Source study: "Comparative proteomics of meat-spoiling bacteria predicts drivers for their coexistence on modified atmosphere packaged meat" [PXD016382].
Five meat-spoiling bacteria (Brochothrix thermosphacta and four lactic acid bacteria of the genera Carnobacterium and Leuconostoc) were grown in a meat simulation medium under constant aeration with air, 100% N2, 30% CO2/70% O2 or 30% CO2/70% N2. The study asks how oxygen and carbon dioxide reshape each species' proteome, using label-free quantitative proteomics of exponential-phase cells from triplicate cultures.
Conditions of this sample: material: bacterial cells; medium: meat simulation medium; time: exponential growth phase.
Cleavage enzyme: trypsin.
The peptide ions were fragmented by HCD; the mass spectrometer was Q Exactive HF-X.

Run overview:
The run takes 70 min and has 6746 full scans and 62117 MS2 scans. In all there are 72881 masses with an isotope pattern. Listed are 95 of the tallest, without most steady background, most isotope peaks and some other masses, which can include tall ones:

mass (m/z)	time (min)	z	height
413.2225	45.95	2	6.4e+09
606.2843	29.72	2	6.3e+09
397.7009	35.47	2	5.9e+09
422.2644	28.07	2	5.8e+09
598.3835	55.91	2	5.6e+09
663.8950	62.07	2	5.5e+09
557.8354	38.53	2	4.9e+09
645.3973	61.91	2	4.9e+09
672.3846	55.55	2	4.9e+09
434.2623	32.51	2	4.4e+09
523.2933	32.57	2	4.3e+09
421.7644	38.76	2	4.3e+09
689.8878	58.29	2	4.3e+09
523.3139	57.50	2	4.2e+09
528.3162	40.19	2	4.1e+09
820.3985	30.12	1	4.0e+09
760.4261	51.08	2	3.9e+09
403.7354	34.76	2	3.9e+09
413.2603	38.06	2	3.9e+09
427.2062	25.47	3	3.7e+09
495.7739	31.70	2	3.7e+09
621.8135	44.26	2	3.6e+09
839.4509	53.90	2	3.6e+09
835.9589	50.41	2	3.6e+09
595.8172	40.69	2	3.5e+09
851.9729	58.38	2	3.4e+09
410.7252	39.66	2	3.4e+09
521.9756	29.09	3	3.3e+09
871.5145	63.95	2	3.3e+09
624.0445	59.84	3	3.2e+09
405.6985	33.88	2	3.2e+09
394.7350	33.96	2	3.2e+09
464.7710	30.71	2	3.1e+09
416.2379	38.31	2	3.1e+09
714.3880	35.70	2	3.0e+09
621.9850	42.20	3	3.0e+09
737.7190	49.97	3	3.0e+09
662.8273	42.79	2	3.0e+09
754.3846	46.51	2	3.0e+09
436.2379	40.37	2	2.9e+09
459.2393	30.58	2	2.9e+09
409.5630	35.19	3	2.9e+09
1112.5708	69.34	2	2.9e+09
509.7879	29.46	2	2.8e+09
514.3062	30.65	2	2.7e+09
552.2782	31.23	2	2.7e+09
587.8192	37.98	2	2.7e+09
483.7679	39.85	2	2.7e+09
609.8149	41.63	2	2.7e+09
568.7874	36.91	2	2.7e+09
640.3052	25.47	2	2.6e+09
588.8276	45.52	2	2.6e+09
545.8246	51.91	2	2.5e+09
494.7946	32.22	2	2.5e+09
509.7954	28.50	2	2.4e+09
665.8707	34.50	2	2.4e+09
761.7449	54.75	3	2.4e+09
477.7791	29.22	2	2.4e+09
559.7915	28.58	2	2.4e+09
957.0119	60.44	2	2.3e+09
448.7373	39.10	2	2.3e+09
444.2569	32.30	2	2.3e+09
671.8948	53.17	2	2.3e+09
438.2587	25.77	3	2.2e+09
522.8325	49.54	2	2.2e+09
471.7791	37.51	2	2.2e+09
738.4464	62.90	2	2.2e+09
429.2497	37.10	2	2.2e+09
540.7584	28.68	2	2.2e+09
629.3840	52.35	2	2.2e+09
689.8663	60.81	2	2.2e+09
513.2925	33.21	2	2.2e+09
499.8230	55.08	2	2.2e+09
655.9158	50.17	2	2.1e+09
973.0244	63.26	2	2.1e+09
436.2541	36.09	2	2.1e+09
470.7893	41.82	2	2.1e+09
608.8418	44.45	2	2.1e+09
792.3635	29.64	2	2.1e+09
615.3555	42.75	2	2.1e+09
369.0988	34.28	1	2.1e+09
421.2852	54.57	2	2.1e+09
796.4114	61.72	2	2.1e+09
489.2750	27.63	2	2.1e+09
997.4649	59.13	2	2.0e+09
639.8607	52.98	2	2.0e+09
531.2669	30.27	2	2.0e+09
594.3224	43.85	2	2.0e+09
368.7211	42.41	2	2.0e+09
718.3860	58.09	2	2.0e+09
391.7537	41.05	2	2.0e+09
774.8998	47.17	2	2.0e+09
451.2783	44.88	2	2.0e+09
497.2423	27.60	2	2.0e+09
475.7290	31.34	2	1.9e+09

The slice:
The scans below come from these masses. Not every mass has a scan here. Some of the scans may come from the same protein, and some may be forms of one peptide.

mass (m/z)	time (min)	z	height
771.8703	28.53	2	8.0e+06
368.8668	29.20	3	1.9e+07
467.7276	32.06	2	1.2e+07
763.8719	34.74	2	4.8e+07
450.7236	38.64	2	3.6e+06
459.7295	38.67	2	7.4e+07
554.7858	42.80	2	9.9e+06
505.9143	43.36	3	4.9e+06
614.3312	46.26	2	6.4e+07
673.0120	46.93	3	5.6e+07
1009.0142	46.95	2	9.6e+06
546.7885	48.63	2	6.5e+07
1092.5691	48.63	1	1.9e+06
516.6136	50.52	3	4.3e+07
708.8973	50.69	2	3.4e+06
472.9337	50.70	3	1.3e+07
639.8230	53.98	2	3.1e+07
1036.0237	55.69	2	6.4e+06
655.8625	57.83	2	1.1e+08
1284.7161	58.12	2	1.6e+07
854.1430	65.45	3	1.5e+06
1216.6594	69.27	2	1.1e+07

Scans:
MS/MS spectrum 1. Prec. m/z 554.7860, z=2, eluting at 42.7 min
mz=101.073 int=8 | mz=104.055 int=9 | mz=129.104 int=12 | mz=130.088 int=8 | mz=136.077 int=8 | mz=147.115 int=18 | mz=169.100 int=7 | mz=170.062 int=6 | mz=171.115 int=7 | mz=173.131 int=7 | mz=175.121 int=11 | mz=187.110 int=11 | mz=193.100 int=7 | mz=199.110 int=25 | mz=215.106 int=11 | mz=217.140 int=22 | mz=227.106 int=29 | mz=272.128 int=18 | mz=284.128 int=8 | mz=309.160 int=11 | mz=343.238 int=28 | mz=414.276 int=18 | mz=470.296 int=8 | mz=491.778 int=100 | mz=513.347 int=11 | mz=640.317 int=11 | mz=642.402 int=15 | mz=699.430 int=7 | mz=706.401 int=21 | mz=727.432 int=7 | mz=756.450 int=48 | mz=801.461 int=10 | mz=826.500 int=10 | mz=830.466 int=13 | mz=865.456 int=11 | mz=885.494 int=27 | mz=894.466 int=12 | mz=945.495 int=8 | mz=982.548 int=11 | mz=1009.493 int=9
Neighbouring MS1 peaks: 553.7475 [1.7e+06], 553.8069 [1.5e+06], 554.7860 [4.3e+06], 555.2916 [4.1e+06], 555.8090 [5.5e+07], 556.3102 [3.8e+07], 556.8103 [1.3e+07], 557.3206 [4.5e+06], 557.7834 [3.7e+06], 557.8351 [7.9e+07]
Rank 1: VDGMGTM(+15.99)ILR [99%]
From: Gfo/Idh/MocA family oxidoreductase (MX635_03795, A0AAW8R760)
Annotated peaks: 104.055 = Imm-M, 175.121 = y1, 187.110 = a2, 215.106 = b2, 272.128 = b3, 642.402 = y6-CH4SO, 706.401 = y6, 830.466 = y8-CH4SO, 894.466 = y8, 945.495 = y9-CH4SO, 1009.493 = y9

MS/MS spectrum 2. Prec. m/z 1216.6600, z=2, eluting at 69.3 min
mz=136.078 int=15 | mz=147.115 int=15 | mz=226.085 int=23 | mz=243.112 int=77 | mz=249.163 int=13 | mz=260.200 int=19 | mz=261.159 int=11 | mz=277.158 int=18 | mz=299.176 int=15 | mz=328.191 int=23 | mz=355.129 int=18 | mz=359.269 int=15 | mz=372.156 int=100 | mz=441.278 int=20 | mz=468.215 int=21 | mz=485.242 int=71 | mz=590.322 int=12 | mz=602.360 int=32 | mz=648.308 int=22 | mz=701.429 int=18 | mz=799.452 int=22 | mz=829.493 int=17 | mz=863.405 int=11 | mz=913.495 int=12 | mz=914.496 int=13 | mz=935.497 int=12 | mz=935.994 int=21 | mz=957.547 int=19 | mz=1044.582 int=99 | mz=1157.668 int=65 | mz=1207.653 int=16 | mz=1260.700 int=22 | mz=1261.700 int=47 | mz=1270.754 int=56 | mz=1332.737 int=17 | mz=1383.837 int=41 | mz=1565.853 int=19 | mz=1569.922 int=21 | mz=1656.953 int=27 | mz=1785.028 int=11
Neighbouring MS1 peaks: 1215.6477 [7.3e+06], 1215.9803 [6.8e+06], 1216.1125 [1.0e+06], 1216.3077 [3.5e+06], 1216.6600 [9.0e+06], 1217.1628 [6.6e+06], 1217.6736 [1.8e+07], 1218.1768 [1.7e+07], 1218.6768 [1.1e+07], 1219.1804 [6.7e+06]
Rank 1: NQELYQSWLLLSQQVNEVLK [99%]
From: Gfo/Idh/MocA family oxidoreductase (MX635_03795, A0AAW8R760)
Annotated peaks: 136.078 = Imm-Y, 147.115 = y1, 226.085 = b2-NH3, 243.112 = b2, 249.163 = internal LY-CO, 260.200 = y2, 277.158 = internal LY, 355.129 = b3-NH3, 359.269 = y3, 372.156 = b3, 468.215 = b4-NH3, 485.242 = b4, 602.360 = y5, 648.308 = b5, 701.429 = y6, 829.493 = y7, 863.405 = b7, 957.547 = y8, 1044.582 = y9, 1157.668 = y10, 1207.653 = precursor-H2O^2, 1270.754 = y11, 1383.837 = y12, 1569.922 = y13, 1656.953 = y14, 1785.028 = y15

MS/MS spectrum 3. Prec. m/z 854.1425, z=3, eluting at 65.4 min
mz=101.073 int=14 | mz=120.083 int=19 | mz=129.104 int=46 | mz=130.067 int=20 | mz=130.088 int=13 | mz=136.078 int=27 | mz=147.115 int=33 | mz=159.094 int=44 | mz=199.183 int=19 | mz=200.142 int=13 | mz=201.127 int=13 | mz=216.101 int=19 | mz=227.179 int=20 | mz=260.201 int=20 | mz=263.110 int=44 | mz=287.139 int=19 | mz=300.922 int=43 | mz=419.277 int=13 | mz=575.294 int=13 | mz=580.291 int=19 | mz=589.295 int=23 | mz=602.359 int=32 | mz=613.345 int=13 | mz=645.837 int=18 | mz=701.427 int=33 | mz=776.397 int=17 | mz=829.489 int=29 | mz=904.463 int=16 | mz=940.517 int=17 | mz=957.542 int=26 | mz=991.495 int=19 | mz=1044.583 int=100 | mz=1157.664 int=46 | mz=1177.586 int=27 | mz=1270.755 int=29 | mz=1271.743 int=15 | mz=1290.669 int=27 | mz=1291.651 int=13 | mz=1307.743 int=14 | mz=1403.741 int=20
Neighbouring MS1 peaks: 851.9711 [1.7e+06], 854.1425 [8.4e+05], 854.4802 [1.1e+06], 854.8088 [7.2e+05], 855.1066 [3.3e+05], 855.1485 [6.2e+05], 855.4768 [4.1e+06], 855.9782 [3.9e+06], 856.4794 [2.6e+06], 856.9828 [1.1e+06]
Relative to scan 2, the neutral mass is about 128.10 Da heavier. The peaks in common include scan 2's y2, y5, y6, y7, y8, y9, y10 and y11. Shifted by that mass: scan 2's b4 to 613.345 (b5 here), b5 to 776.397 (b6 here), b7 to 991.495 (b8 here).
Rank 1: KNQELYQSWLLLSQQVNEVLK [99%]
From: Gfo/Idh/MocA family oxidoreductase (MX635_03795, A0AAW8R760)
Annotated peaks: 101.073 = Imm-Q, 129.104 = y1-H2O, 130.088 = y1-NH3, 136.078 = Imm-Y, 147.115 = y1, 159.094 = Imm-W, 199.183 = internal LL-CO, 201.127 = internal LS, 216.101 = internal QS, 227.179 = internal LL, 260.201 = y2, 580.291 = b9-H2O^2, 589.295 = b9^2, 602.359 = y5, 613.345 = b5, 645.837 = b10^2, 701.427 = y6, 776.397 = b6, 829.489 = y7, 904.463 = b7, 940.517 = y8-NH3, 957.542 = y8, 991.495 = b8, 1044.583 = y9, 1157.664 = y10, 1177.586 = b9, 1270.755 = y11, 1290.669 = b10, 1403.741 = b11

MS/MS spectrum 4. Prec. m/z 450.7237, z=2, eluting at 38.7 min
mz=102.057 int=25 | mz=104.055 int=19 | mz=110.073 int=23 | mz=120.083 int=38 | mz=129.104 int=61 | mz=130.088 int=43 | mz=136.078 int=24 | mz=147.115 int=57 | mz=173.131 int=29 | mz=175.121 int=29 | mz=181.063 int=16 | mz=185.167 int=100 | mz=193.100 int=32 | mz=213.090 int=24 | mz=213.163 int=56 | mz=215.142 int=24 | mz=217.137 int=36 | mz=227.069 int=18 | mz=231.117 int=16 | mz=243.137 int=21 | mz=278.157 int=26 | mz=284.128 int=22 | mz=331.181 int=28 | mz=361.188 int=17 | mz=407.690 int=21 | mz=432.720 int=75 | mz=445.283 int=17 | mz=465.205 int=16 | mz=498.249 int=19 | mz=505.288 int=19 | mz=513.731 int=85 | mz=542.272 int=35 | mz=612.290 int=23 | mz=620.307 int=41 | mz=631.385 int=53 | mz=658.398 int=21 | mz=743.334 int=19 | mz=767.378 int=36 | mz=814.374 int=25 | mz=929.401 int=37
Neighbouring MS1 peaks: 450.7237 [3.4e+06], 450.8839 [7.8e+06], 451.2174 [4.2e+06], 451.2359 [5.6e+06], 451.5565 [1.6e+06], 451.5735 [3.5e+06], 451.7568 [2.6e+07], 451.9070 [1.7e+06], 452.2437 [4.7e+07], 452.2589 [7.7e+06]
Rank 1: GAT(-18.01)FTYMK [35%] / none of these [65%]
From: Gfo/Idh/MocA family oxidoreductase (MX635_03795, A0AAW8R760), if the peptide is right
Annotated peaks: 104.055 = Imm-M, 120.083 = Imm-F, 130.088 = y1-NH3, 136.078 = Imm-Y, 147.115 = y1, 278.157 = y2, 542.272 = y4

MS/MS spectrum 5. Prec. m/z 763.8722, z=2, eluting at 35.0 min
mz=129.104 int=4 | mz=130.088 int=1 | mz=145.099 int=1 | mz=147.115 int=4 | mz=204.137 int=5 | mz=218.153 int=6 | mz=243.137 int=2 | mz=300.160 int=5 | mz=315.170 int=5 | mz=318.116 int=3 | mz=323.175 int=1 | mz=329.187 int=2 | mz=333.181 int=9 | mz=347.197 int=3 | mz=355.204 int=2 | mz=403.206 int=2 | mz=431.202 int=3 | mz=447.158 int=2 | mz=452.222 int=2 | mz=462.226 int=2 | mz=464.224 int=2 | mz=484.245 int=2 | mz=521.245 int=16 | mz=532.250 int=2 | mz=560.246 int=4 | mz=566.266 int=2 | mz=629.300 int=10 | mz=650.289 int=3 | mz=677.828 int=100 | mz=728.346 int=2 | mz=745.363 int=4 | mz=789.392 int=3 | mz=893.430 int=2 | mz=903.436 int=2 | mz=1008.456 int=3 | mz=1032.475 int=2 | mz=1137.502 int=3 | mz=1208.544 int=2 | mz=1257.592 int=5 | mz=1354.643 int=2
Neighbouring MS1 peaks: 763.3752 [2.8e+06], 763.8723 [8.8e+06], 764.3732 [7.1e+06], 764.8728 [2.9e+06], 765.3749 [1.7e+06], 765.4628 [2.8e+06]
Rank 1: ATPPQENPMVDEAK [99%]
From: Gfo/Idh/MocA family oxidoreductase (MX635_03795, A0AAW8R760)
Annotated peaks: 129.104 = y1-H2O, 130.088 = y1-NH3, 145.099 = a2, 147.115 = y1, 218.153 = y2, 323.175 = internal PPQ, 329.187 = y3-H2O, 347.197 = y3, 452.222 = y8^2, 462.226 = y4, 566.266 = internal PPQEN, 629.300 = y11^2, 677.828 = y12^2, 728.346 = y13^2, 789.392 = y7, 903.436 = y8, 1032.475 = y9, 1257.592 = y11, 1354.643 = y12

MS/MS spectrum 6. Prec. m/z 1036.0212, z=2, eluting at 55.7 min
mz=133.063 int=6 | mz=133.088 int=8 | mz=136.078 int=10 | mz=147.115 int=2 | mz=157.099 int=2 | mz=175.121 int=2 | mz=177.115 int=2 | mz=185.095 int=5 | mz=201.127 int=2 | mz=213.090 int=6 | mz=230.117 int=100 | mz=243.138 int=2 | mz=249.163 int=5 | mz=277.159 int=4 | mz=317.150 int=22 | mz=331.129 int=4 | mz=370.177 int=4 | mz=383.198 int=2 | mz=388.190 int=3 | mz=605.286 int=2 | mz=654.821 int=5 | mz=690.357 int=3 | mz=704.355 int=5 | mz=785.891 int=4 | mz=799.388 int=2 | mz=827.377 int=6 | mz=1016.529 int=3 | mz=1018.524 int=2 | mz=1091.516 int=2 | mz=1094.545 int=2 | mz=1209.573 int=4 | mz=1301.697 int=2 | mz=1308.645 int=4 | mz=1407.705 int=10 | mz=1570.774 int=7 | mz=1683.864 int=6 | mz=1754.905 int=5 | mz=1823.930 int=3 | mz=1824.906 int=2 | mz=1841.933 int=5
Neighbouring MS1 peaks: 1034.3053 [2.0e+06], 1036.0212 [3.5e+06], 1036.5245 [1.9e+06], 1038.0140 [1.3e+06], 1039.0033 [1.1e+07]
Rank 1: LEDFANHPGIDVVYIASPN [99%]
From: Gfo/Idh/MocA family oxidoreductase (MX635_03795, A0AAW8R760)
Annotated peaks: 133.063 = y1, 136.078 = Imm-Y, 157.099 = internal SP-CO, 185.095 = internal SP, 213.090 = y2-NH3, 230.117 = y2, 243.138 = b2, 249.163 = internal YI-CO, 277.159 = internal YI, 317.150 = y3, 370.177 = y4-H2O, 383.198 = internal PGID, 388.190 = y4, 605.286 = b11^2, 654.821 = b12^2, 704.355 = b13^2, 785.891 = b14^2, 799.388 = a7, 827.377 = b7, 1094.545 = b10, 1209.573 = b11, 1308.645 = b12, 1407.705 = b13, 1570.774 = b14, 1683.864 = b15, 1754.905 = b16, 1823.930 = b17-H2O, 1824.906 = b17-NH3, 1841.933 = b17

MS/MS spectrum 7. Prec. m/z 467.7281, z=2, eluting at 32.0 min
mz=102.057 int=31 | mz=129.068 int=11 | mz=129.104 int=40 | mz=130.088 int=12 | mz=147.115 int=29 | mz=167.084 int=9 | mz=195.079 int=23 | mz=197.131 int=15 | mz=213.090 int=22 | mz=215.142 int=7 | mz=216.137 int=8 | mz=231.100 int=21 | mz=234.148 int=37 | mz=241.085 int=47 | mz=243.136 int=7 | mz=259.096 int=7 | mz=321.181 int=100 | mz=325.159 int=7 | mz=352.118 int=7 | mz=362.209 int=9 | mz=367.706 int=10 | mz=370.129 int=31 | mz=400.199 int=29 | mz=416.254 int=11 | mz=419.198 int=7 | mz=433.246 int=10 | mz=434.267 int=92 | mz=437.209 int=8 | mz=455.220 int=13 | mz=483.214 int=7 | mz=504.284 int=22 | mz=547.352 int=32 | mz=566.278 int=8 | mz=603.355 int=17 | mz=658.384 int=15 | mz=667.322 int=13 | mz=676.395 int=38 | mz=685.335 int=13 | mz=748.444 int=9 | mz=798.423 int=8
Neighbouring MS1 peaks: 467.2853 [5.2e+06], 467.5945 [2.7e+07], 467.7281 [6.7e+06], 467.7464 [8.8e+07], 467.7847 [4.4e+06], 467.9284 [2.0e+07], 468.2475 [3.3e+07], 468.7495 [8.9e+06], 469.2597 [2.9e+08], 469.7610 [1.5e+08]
Rank 1: GATFTYM(+15.99)K [90%]
From: Gfo/Idh/MocA family oxidoreductase (MX635_03795, A0AAW8R760)
Annotated peaks: 129.068 = b2, 130.088 = y1-NH3, 147.115 = y1

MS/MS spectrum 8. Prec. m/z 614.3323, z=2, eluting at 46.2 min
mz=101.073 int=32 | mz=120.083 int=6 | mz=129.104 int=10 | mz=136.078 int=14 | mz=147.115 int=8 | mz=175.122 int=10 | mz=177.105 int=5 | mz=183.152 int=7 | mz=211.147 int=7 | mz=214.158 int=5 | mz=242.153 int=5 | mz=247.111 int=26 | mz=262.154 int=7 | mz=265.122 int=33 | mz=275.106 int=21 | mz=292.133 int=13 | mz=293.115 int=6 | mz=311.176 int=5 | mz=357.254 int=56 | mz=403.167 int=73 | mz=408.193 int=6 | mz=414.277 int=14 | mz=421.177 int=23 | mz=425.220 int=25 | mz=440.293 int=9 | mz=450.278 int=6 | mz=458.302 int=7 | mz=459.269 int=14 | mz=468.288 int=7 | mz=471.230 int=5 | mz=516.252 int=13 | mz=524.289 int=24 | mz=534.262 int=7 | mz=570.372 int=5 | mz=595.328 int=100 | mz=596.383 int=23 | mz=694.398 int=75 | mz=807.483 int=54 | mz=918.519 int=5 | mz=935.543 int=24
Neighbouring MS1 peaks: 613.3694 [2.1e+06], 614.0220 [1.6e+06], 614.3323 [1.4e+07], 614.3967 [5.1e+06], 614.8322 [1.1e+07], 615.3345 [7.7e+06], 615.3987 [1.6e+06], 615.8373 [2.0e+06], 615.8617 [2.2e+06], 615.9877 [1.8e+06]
Rank 1: EYQLVAVYSR [99%]
From: Gfo/Idh/MocA family oxidoreductase (MX635_03795, A0AAW8R760)
Annotated peaks: 101.073 = Imm-Q, 136.078 = Imm-Y, 175.122 = y1, 214.158 = internal QL-CO, 242.153 = internal QL, 262.154 = y2, 265.122 = a2, 275.106 = b2-H2O, 292.133 = internal YQ, 293.115 = b2, 403.167 = b3-H2O, 408.193 = y3-NH3, 421.177 = b3, 425.220 = y3, 459.269 = y8-H2O^2, 516.252 = b4-H2O, 524.289 = y4, 534.262 = b4, 595.328 = y5, 694.398 = y6, 807.483 = y7, 918.519 = y8-NH3, 935.543 = y8

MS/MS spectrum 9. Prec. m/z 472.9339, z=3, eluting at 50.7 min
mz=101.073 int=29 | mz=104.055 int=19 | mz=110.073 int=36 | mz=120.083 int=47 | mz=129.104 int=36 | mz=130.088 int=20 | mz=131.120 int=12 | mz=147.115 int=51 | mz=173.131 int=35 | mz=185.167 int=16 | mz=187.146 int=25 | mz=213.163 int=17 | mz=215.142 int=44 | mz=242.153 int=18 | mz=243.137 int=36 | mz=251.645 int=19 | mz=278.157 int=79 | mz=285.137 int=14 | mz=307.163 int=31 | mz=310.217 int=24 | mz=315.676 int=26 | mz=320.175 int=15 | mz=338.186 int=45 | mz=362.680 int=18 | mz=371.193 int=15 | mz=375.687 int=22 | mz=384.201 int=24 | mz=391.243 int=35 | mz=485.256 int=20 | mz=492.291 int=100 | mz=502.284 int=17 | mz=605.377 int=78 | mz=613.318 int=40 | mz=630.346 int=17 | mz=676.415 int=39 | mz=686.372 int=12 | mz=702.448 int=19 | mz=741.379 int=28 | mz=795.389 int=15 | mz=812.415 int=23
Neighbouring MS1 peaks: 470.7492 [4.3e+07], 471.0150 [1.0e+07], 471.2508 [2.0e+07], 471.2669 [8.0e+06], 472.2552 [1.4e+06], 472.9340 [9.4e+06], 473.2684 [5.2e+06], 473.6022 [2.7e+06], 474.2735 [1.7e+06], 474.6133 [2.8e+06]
Rank 1: SLHFQQALTLMK [99%]
From: Gfo/Idh/MocA family oxidoreductase (MX635_03795, A0AAW8R760)
Annotated peaks: 101.073 = Imm-Q, 104.055 = Imm-M, 110.073 = Imm-H, 120.083 = Imm-F, 129.104 = y1-H2O, 130.088 = y1-NH3, 147.115 = y1, 173.131 = a2, 187.146 = internal LT-CO, 215.142 = internal LT, 278.157 = y2, 285.137 = internal HF, 307.163 = b5^2, 320.175 = b3-H2O, 338.186 = b3, 362.680 = b6-NH3^2, 371.193 = b6^2, 391.243 = y3, 485.256 = b4, 492.291 = y4, 605.377 = y5, 613.318 = b5, 676.415 = y6, 741.379 = b6, 795.389 = b7-NH3, 812.415 = b7

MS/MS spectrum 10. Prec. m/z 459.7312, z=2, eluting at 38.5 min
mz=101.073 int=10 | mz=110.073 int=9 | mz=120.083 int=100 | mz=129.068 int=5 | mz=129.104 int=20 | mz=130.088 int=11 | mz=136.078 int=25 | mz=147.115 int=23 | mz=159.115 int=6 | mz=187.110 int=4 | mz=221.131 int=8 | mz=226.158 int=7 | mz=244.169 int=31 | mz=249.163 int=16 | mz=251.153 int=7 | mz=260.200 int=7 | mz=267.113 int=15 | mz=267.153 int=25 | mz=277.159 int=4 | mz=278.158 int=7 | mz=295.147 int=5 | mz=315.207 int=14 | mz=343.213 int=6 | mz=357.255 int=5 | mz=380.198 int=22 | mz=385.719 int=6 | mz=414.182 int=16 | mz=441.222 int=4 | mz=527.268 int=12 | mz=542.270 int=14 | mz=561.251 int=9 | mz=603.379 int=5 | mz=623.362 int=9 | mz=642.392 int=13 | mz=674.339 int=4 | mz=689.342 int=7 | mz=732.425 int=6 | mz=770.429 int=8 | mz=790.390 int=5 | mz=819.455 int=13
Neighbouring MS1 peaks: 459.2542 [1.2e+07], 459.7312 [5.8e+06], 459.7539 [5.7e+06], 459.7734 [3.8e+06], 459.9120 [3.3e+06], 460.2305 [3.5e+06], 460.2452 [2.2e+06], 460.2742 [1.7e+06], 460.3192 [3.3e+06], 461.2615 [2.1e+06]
Rank 1: GATFTYMK [99%]
From: Gfo/Idh/MocA family oxidoreductase (MX635_03795, A0AAW8R760)
Annotated peaks: 101.073 = a2, 120.083 = Imm-F, 129.068 = b2, 129.104 = y1-H2O, 130.088 = y1-NH3, 136.078 = Imm-Y, 147.115 = y1, 278.158 = y2, 441.222 = y3, 542.270 = y4, 689.342 = y5, 790.390 = y6
Probable co-eluting peptide: FFEHIPK (2+, m/z 459.25): 244.169 = y2, 295.147 = b2, 357.255 = y3, 561.251 = b4, 623.362 = y5, 674.339 = b5, 770.429 = y6

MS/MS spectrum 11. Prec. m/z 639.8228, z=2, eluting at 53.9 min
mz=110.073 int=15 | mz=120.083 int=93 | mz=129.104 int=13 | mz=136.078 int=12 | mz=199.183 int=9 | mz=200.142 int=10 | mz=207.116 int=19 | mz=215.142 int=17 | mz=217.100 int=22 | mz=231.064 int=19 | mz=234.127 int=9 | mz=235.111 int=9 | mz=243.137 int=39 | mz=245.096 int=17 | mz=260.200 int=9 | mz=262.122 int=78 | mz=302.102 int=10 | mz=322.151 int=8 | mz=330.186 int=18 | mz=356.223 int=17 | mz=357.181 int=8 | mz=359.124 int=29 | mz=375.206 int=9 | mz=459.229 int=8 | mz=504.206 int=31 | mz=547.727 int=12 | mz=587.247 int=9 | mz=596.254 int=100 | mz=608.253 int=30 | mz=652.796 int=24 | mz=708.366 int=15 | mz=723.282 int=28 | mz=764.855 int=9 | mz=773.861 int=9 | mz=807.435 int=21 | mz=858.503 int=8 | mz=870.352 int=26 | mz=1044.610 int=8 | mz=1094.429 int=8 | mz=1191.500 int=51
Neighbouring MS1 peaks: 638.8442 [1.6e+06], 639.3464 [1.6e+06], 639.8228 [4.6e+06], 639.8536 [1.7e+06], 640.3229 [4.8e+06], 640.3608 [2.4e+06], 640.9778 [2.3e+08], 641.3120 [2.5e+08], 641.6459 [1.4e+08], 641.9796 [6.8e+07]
Rank 1: DDAGIVFDADKI [99%]
From: Gfo/Idh/MocA family oxidoreductase (MX635_03795, A0AAW8R760)
Annotated peaks: 120.083 = Imm-F, 231.064 = b2, 260.200 = y2, 302.102 = b3, 357.181 = internal DAGI, 359.124 = b4, 708.366 = y6, 807.435 = y7

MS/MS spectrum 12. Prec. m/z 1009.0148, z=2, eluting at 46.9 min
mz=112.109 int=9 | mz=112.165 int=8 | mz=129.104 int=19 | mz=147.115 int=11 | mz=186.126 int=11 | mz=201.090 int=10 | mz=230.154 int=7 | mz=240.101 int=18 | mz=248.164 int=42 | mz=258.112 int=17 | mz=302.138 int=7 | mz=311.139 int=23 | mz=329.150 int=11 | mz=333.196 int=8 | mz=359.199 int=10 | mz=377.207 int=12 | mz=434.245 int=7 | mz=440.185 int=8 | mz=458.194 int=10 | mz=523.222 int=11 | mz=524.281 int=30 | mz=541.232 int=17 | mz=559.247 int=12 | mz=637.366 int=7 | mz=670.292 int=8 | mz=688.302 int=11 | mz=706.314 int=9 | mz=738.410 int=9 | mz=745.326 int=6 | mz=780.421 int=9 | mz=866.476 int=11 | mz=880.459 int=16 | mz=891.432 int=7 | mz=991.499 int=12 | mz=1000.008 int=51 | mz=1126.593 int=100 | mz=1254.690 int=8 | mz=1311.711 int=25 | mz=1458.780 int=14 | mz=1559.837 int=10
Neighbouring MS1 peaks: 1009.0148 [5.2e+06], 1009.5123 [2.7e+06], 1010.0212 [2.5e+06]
Rank 1: EQAETFGKPYGATIFETK [99%]
From: Gfo/Idh/MocA family oxidoreductase (MX635_03795, A0AAW8R760)
Annotated peaks: 129.104 = y1-H2O, 147.115 = y1, 186.126 = internal GK, 201.090 = internal AE, 230.154 = y2-H2O, 240.101 = b2-H2O, 248.164 = y2, 258.112 = b2, 302.138 = internal AET, 311.139 = b3-H2O, 329.150 = b3, 333.196 = internal FGK, 359.199 = y3-H2O, 377.207 = y3, 434.245 = internal TFGK, 440.185 = b4-H2O, 458.194 = b4, 524.281 = y4, 541.232 = b5-H2O, 559.247 = b5, 637.366 = y5, 688.302 = b6-H2O, 706.314 = b6, 738.410 = y6, 745.326 = b7-H2O, 780.421 = y14^2, 866.476 = y8, 880.459 = y16^2, 891.432 = b8, 1000.008 = precursor-H2O^2, 1126.593 = y10, 1254.690 = y11, 1311.711 = y12, 1458.780 = y13, 1559.837 = y14

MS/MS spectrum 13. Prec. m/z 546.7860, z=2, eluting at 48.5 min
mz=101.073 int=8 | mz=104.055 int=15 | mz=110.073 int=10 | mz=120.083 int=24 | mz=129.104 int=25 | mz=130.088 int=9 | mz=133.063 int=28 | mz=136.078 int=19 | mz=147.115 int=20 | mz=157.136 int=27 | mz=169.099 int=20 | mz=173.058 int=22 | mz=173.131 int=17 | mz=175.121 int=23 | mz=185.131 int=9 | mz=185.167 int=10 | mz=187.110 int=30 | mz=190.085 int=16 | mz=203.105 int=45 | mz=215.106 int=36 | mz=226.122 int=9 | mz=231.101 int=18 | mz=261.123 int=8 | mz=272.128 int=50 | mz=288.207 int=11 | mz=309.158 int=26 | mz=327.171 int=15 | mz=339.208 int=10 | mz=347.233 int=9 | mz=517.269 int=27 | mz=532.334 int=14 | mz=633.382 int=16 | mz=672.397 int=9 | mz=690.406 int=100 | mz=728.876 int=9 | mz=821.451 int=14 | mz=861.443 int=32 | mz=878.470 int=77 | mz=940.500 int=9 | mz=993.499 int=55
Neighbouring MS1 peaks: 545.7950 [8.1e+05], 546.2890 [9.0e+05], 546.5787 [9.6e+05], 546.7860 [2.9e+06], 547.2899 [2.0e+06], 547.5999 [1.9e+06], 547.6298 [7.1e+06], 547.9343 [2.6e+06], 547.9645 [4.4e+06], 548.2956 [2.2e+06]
Compared with scan 1, this peptide measures about 16.00 Da lighter. Recurring here: scan 1's b2, b3 and y1. Shifted by that mass: that scan's y6 to 690.406, y8 to 878.470, y9 to 993.499.
Rank 1: VDGMGTMILR [99%]
From: Gfo/Idh/MocA family oxidoreductase (MX635_03795, A0AAW8R760)
Annotated peaks: 104.055 = Imm-M, 173.058 = internal DG, 175.121 = y1, 187.110 = a2, 215.106 = b2, 272.128 = b3, 288.207 = y2, 532.334 = y4, 633.382 = y5, 672.397 = y6-H2O, 690.406 = y6, 821.451 = y7, 861.443 = y8-NH3, 878.470 = y8, 993.499 = y9

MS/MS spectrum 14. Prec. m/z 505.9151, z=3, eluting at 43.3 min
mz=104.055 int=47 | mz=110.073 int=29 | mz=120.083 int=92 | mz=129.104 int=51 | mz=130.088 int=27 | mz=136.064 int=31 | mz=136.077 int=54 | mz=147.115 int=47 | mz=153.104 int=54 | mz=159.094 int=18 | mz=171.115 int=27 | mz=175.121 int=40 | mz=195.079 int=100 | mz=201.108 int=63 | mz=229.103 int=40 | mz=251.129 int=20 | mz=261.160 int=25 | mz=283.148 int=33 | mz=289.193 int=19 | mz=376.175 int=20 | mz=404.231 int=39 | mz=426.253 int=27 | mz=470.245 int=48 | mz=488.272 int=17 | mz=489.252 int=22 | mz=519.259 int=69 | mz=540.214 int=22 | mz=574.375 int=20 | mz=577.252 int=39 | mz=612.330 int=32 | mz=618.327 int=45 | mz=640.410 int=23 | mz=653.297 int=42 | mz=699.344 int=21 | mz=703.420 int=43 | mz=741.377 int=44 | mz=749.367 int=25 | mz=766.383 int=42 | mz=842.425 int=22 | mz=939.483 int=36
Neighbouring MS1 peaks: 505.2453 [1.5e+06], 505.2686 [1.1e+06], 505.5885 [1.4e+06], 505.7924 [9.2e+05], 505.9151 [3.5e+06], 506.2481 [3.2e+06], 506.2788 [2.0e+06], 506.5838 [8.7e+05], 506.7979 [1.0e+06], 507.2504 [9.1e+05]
Rank 1: PMFSNPTEWHAAK [99%]
From: Gfo/Idh/MocA family oxidoreductase (MX635_03795, A0AAW8R760)
Annotated peaks: 104.055 = Imm-M, 110.073 = Imm-H, 120.083 = Imm-F, 129.104 = y1-H2O, 130.088 = y1-NH3, 147.115 = y1, 159.094 = Imm-W, 201.108 = a2, 229.103 = b2, 289.193 = y3, 376.175 = b3, 426.253 = y4, 470.245 = y8^2, 577.252 = b5, 612.330 = y5, 741.377 = y6, 842.425 = y7, 939.483 = y8

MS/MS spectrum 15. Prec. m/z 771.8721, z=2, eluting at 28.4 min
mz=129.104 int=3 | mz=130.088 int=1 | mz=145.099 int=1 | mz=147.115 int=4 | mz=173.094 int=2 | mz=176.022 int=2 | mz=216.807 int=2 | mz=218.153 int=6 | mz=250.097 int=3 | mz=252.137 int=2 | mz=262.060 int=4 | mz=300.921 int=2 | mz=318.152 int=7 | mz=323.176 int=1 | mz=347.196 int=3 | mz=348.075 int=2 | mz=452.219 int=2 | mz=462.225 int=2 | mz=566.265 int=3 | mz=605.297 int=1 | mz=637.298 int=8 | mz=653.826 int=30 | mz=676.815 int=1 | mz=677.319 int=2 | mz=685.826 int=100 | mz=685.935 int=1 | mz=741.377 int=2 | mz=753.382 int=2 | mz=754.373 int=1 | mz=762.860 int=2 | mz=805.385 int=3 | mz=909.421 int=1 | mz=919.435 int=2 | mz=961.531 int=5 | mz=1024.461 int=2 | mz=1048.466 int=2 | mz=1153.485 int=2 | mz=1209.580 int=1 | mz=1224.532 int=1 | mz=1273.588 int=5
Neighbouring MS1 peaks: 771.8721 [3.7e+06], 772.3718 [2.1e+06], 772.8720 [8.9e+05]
Relative to scan 5, this peptide measures about 16.00 Da heavier. The peaks in common include scan 5's y1, y2, y3 and y4. Moved by the same mass, divided by the ion's charge: that scan's y7 to 805.385, y8 to 919.435, y9 to 1048.466, y11 to 1273.588, y11^2 to 637.298.
Rank 1: ATPPQENPM(+15.99)VDEAK [99%]
From: Gfo/Idh/MocA family oxidoreductase (MX635_03795, A0AAW8R760)
Annotated peaks: 129.104 = y1-H2O, 130.088 = y1-NH3, 145.099 = a2, 147.115 = y1, 173.094 = b2, 218.153 = y2, 252.137 = b3-H2O, 323.176 = internal PPQ, 347.196 = y3, 452.219 = internal PPQE, 462.225 = y4, 566.265 = internal PPQEN, 605.297 = y11-CH4SO^2, 637.298 = y11^2, 653.826 = y12-CH4SO^2, 676.815 = y12-H2O^2, 677.319 = y12-H2O^2 M+1, 685.826 = y12^2, 762.860 = precursor-H2O^2, 805.385 = y7, 919.435 = y8, 1048.466 = y9, 1273.588 = y11

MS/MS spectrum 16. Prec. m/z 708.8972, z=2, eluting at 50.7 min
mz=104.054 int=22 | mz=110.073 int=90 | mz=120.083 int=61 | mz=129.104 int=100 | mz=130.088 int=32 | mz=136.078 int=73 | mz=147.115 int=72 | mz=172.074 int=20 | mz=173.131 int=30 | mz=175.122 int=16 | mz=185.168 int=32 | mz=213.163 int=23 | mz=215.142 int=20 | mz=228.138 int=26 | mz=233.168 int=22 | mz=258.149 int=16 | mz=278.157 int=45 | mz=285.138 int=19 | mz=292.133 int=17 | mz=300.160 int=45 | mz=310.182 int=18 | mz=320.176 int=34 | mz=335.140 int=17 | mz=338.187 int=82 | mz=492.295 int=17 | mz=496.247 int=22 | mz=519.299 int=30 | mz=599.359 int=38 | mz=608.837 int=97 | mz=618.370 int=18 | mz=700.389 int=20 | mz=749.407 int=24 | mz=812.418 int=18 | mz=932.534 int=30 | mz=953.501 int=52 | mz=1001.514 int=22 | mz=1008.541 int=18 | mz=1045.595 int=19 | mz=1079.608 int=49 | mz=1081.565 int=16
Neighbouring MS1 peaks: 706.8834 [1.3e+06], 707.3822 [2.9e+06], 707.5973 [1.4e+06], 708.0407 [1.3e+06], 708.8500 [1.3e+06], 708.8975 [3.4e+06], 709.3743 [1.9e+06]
Same neutral mass as scan 9, at another charge and at about the same time. Recurring here: scan 9's b3, b7, y1, y2 and y4.
Rank 1: SLHFQQALTLMK [99%]
From: Gfo/Idh/MocA family oxidoreductase (MX635_03795, A0AAW8R760)
Annotated peaks: 104.054 = Imm-M, 110.073 = Imm-H, 120.083 = Imm-F, 129.104 = y1-H2O, 130.088 = y1-NH3, 147.115 = y1, 173.131 = a2, 215.142 = internal LT, 278.157 = y2, 285.138 = internal HF, 320.176 = b3-H2O, 338.187 = b3, 492.295 = y4, 608.837 = y10^2, 700.389 = precursor-NH3^2, 812.418 = b7, 932.534 = y8, 1008.541 = b9-H2O, 1079.608 = y9

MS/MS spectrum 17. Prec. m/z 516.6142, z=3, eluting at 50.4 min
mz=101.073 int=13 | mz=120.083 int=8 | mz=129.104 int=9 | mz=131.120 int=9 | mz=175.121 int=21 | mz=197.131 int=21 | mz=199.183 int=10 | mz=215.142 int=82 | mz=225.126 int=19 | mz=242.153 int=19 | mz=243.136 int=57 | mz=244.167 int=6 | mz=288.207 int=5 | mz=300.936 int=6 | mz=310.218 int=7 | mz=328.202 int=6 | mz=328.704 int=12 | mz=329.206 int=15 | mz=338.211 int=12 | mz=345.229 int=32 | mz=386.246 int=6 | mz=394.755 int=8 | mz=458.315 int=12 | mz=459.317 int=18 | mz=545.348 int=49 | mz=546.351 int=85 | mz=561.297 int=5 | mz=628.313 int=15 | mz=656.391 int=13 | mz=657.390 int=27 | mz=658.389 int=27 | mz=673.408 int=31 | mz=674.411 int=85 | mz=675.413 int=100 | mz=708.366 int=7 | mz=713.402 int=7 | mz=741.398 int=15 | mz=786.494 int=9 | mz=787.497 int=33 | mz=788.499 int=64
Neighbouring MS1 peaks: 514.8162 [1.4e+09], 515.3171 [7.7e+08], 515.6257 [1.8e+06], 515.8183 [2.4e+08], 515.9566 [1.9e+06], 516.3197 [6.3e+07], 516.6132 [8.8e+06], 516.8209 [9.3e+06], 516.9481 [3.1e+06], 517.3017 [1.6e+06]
Rank 1: LRDDAGIVFDADKI [90%]
From: Gfo/Idh/MocA family oxidoreductase (MX635_03795, A0AAW8R760)
Annotated peaks: 120.083 = Imm-F, 561.297 = y5, 628.313 = b6, 708.366 = y6, 741.398 = b7

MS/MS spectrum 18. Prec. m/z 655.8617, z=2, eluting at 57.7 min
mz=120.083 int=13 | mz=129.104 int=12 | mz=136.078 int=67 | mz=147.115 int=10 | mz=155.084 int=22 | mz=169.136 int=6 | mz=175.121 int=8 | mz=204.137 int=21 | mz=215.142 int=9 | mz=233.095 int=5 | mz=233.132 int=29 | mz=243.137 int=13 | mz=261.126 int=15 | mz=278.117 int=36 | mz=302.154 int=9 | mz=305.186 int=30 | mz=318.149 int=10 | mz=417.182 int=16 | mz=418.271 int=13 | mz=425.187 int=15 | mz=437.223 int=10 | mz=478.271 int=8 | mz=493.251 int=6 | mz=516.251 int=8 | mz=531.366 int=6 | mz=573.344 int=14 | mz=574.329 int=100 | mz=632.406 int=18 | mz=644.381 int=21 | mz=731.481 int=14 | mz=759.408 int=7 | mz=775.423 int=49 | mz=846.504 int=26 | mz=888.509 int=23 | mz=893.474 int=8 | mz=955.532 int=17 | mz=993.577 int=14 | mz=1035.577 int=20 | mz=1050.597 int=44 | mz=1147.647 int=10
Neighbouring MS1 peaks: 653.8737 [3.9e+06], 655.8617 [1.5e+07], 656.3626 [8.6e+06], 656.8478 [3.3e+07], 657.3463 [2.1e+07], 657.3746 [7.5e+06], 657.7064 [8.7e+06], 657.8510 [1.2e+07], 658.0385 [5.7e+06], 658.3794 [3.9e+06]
Rank 1: YPGFDVTLLTGK [99%]
From: Gfo/Idh/MocA family oxidoreductase (MX635_03795, A0AAW8R760)
Annotated peaks: 120.083 = Imm-F, 129.104 = y1-H2O, 136.078 = Imm-Y, 147.115 = y1, 155.084 = internal PG, 204.137 = y2, 215.142 = internal TL, 233.132 = a2, 261.126 = b2, 302.154 = internal PGF, 305.186 = y3, 318.149 = b3, 417.182 = internal PGFD, 418.271 = y4, 516.251 = internal PGFDV, 574.329 = y11^2, 632.406 = y6, 731.481 = y7, 846.504 = y8, 993.577 = y9, 1050.597 = y10, 1147.647 = y11
Probable co-eluting peptide: YNFIMAGLVER (2+, m/z 656.85): 175.121 = y1, 278.117 = b2, 425.187 = b3, 573.344 = y5, 644.381 = y6, 775.423 = y7, 888.509 = y8, 1035.577 = y9

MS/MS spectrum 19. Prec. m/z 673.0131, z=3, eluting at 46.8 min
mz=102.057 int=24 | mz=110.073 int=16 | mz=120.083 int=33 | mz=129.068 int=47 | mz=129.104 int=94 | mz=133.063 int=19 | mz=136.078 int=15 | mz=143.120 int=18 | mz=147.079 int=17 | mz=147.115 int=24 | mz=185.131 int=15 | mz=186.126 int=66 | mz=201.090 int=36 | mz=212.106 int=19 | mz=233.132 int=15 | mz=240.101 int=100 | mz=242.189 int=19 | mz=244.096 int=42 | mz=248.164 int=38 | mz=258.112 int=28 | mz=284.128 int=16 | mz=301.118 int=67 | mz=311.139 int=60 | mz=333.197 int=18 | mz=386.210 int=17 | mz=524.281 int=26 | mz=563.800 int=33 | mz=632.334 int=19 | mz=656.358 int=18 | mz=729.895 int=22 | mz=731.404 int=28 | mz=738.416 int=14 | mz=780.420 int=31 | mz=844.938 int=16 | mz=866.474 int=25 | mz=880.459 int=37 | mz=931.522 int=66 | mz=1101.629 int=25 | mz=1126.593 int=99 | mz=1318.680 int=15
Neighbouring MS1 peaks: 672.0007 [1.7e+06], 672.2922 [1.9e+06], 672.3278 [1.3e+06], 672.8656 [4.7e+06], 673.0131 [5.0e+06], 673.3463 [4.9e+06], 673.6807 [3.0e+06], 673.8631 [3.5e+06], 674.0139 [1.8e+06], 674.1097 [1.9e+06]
The same neutral mass as scan 12, at another charge and at about the same time. Shared peaks include that scan's y1, y2, y4, y6, y8, y10, y14^2 and y16^2.
Rank 1: EQAETFGKPYGATIFETK [99%]
From: Gfo/Idh/MocA family oxidoreductase (MX635_03795, A0AAW8R760)
Annotated peaks: 102.057 = a1, 120.083 = Imm-F, 129.068 = internal GA, 129.104 = y1-H2O, 136.078 = Imm-Y, 147.115 = y1, 186.126 = internal GK, 201.090 = internal AE, 240.101 = b2-H2O, 248.164 = y2, 258.112 = b2, 311.139 = b3-H2O, 333.197 = internal FGK, 524.281 = y4, 563.800 = y10^2, 656.358 = y12^2, 729.895 = y13^2, 738.416 = y6, 780.420 = y14^2, 844.938 = y15^2, 866.474 = y8, 880.459 = y16^2, 1126.593 = y10
Probable co-eluting peptide: DQGISIVADEAVK (2+, m/z 672.86): 244.096 = b2, 301.118 = b3, 632.334 = y6, 731.404 = y7, 931.522 = y9, 1101.629 = y11

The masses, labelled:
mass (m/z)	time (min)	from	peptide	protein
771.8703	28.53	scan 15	ATPPQENPM(+15.99)VDEAK	Gfo/Idh/MocA family oxidoreductase (A0AAW8R760)
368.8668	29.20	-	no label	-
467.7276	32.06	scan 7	GATFTYM(+15.99)K	Gfo/Idh/MocA family oxidoreductase (A0AAW8R760)
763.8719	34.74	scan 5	ATPPQENPMVDEAK	Gfo/Idh/MocA family oxidoreductase (A0AAW8R760)
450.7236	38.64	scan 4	GAT(-18.01)FTYMK (only a guess)	Gfo/Idh/MocA family oxidoreductase (A0AAW8R760), if the peptide is right
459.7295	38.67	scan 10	GATFTYMK	Gfo/Idh/MocA family oxidoreductase (A0AAW8R760)
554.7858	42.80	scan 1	VDGMGTM(+15.99)ILR	Gfo/Idh/MocA family oxidoreductase (A0AAW8R760)
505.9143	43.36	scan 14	PMFSNPTEWHAAK	Gfo/Idh/MocA family oxidoreductase (A0AAW8R760)
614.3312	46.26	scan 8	EYQLVAVYSR	Gfo/Idh/MocA family oxidoreductase (A0AAW8R760)
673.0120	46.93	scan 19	EQAETFGKPYGATIFETK	Gfo/Idh/MocA family oxidoreductase (A0AAW8R760)
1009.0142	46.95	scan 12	EQAETFGKPYGATIFETK	Gfo/Idh/MocA family oxidoreductase (A0AAW8R760)
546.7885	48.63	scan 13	VDGMGTMILR	Gfo/Idh/MocA family oxidoreductase (A0AAW8R760)
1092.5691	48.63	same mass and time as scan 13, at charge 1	VDGMGTMILR	Gfo/Idh/MocA family oxidoreductase (A0AAW8R760)
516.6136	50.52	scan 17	LRDDAGIVFDADKI	Gfo/Idh/MocA family oxidoreductase (A0AAW8R760)
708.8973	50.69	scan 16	SLHFQQALTLMK	Gfo/Idh/MocA family oxidoreductase (A0AAW8R760)
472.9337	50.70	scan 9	SLHFQQALTLMK	Gfo/Idh/MocA family oxidoreductase (A0AAW8R760)
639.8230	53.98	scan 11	DDAGIVFDADKI	Gfo/Idh/MocA family oxidoreductase (A0AAW8R760)
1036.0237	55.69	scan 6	LEDFANHPGIDVVYIASPN	Gfo/Idh/MocA family oxidoreductase (A0AAW8R760)
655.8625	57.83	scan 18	YPGFDVTLLTGK	Gfo/Idh/MocA family oxidoreductase (A0AAW8R760)
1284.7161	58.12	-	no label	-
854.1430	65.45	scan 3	KNQELYQSWLLLSQQVNEVLK	Gfo/Idh/MocA family oxidoreductase (A0AAW8R760)
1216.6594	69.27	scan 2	NQELYQSWLLLSQQVNEVLK	Gfo/Idh/MocA family oxidoreductase (A0AAW8R760)

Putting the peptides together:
- Scans 1, 2, 3, 5, 6, 7, 8, 9, 10, 11, 12, 13, 14, 15, 16, 17, 18 and 19: 13 peptides of Gfo/Idh/MocA family oxidoreductase (MX635_03795, A0AAW8R760). These scans cover residues 25-34, 37-85, 95-107, 144-151, 209-230, 272-285, 298-318 and 320-333 of its 333 residues. Scan 4 may belong here too.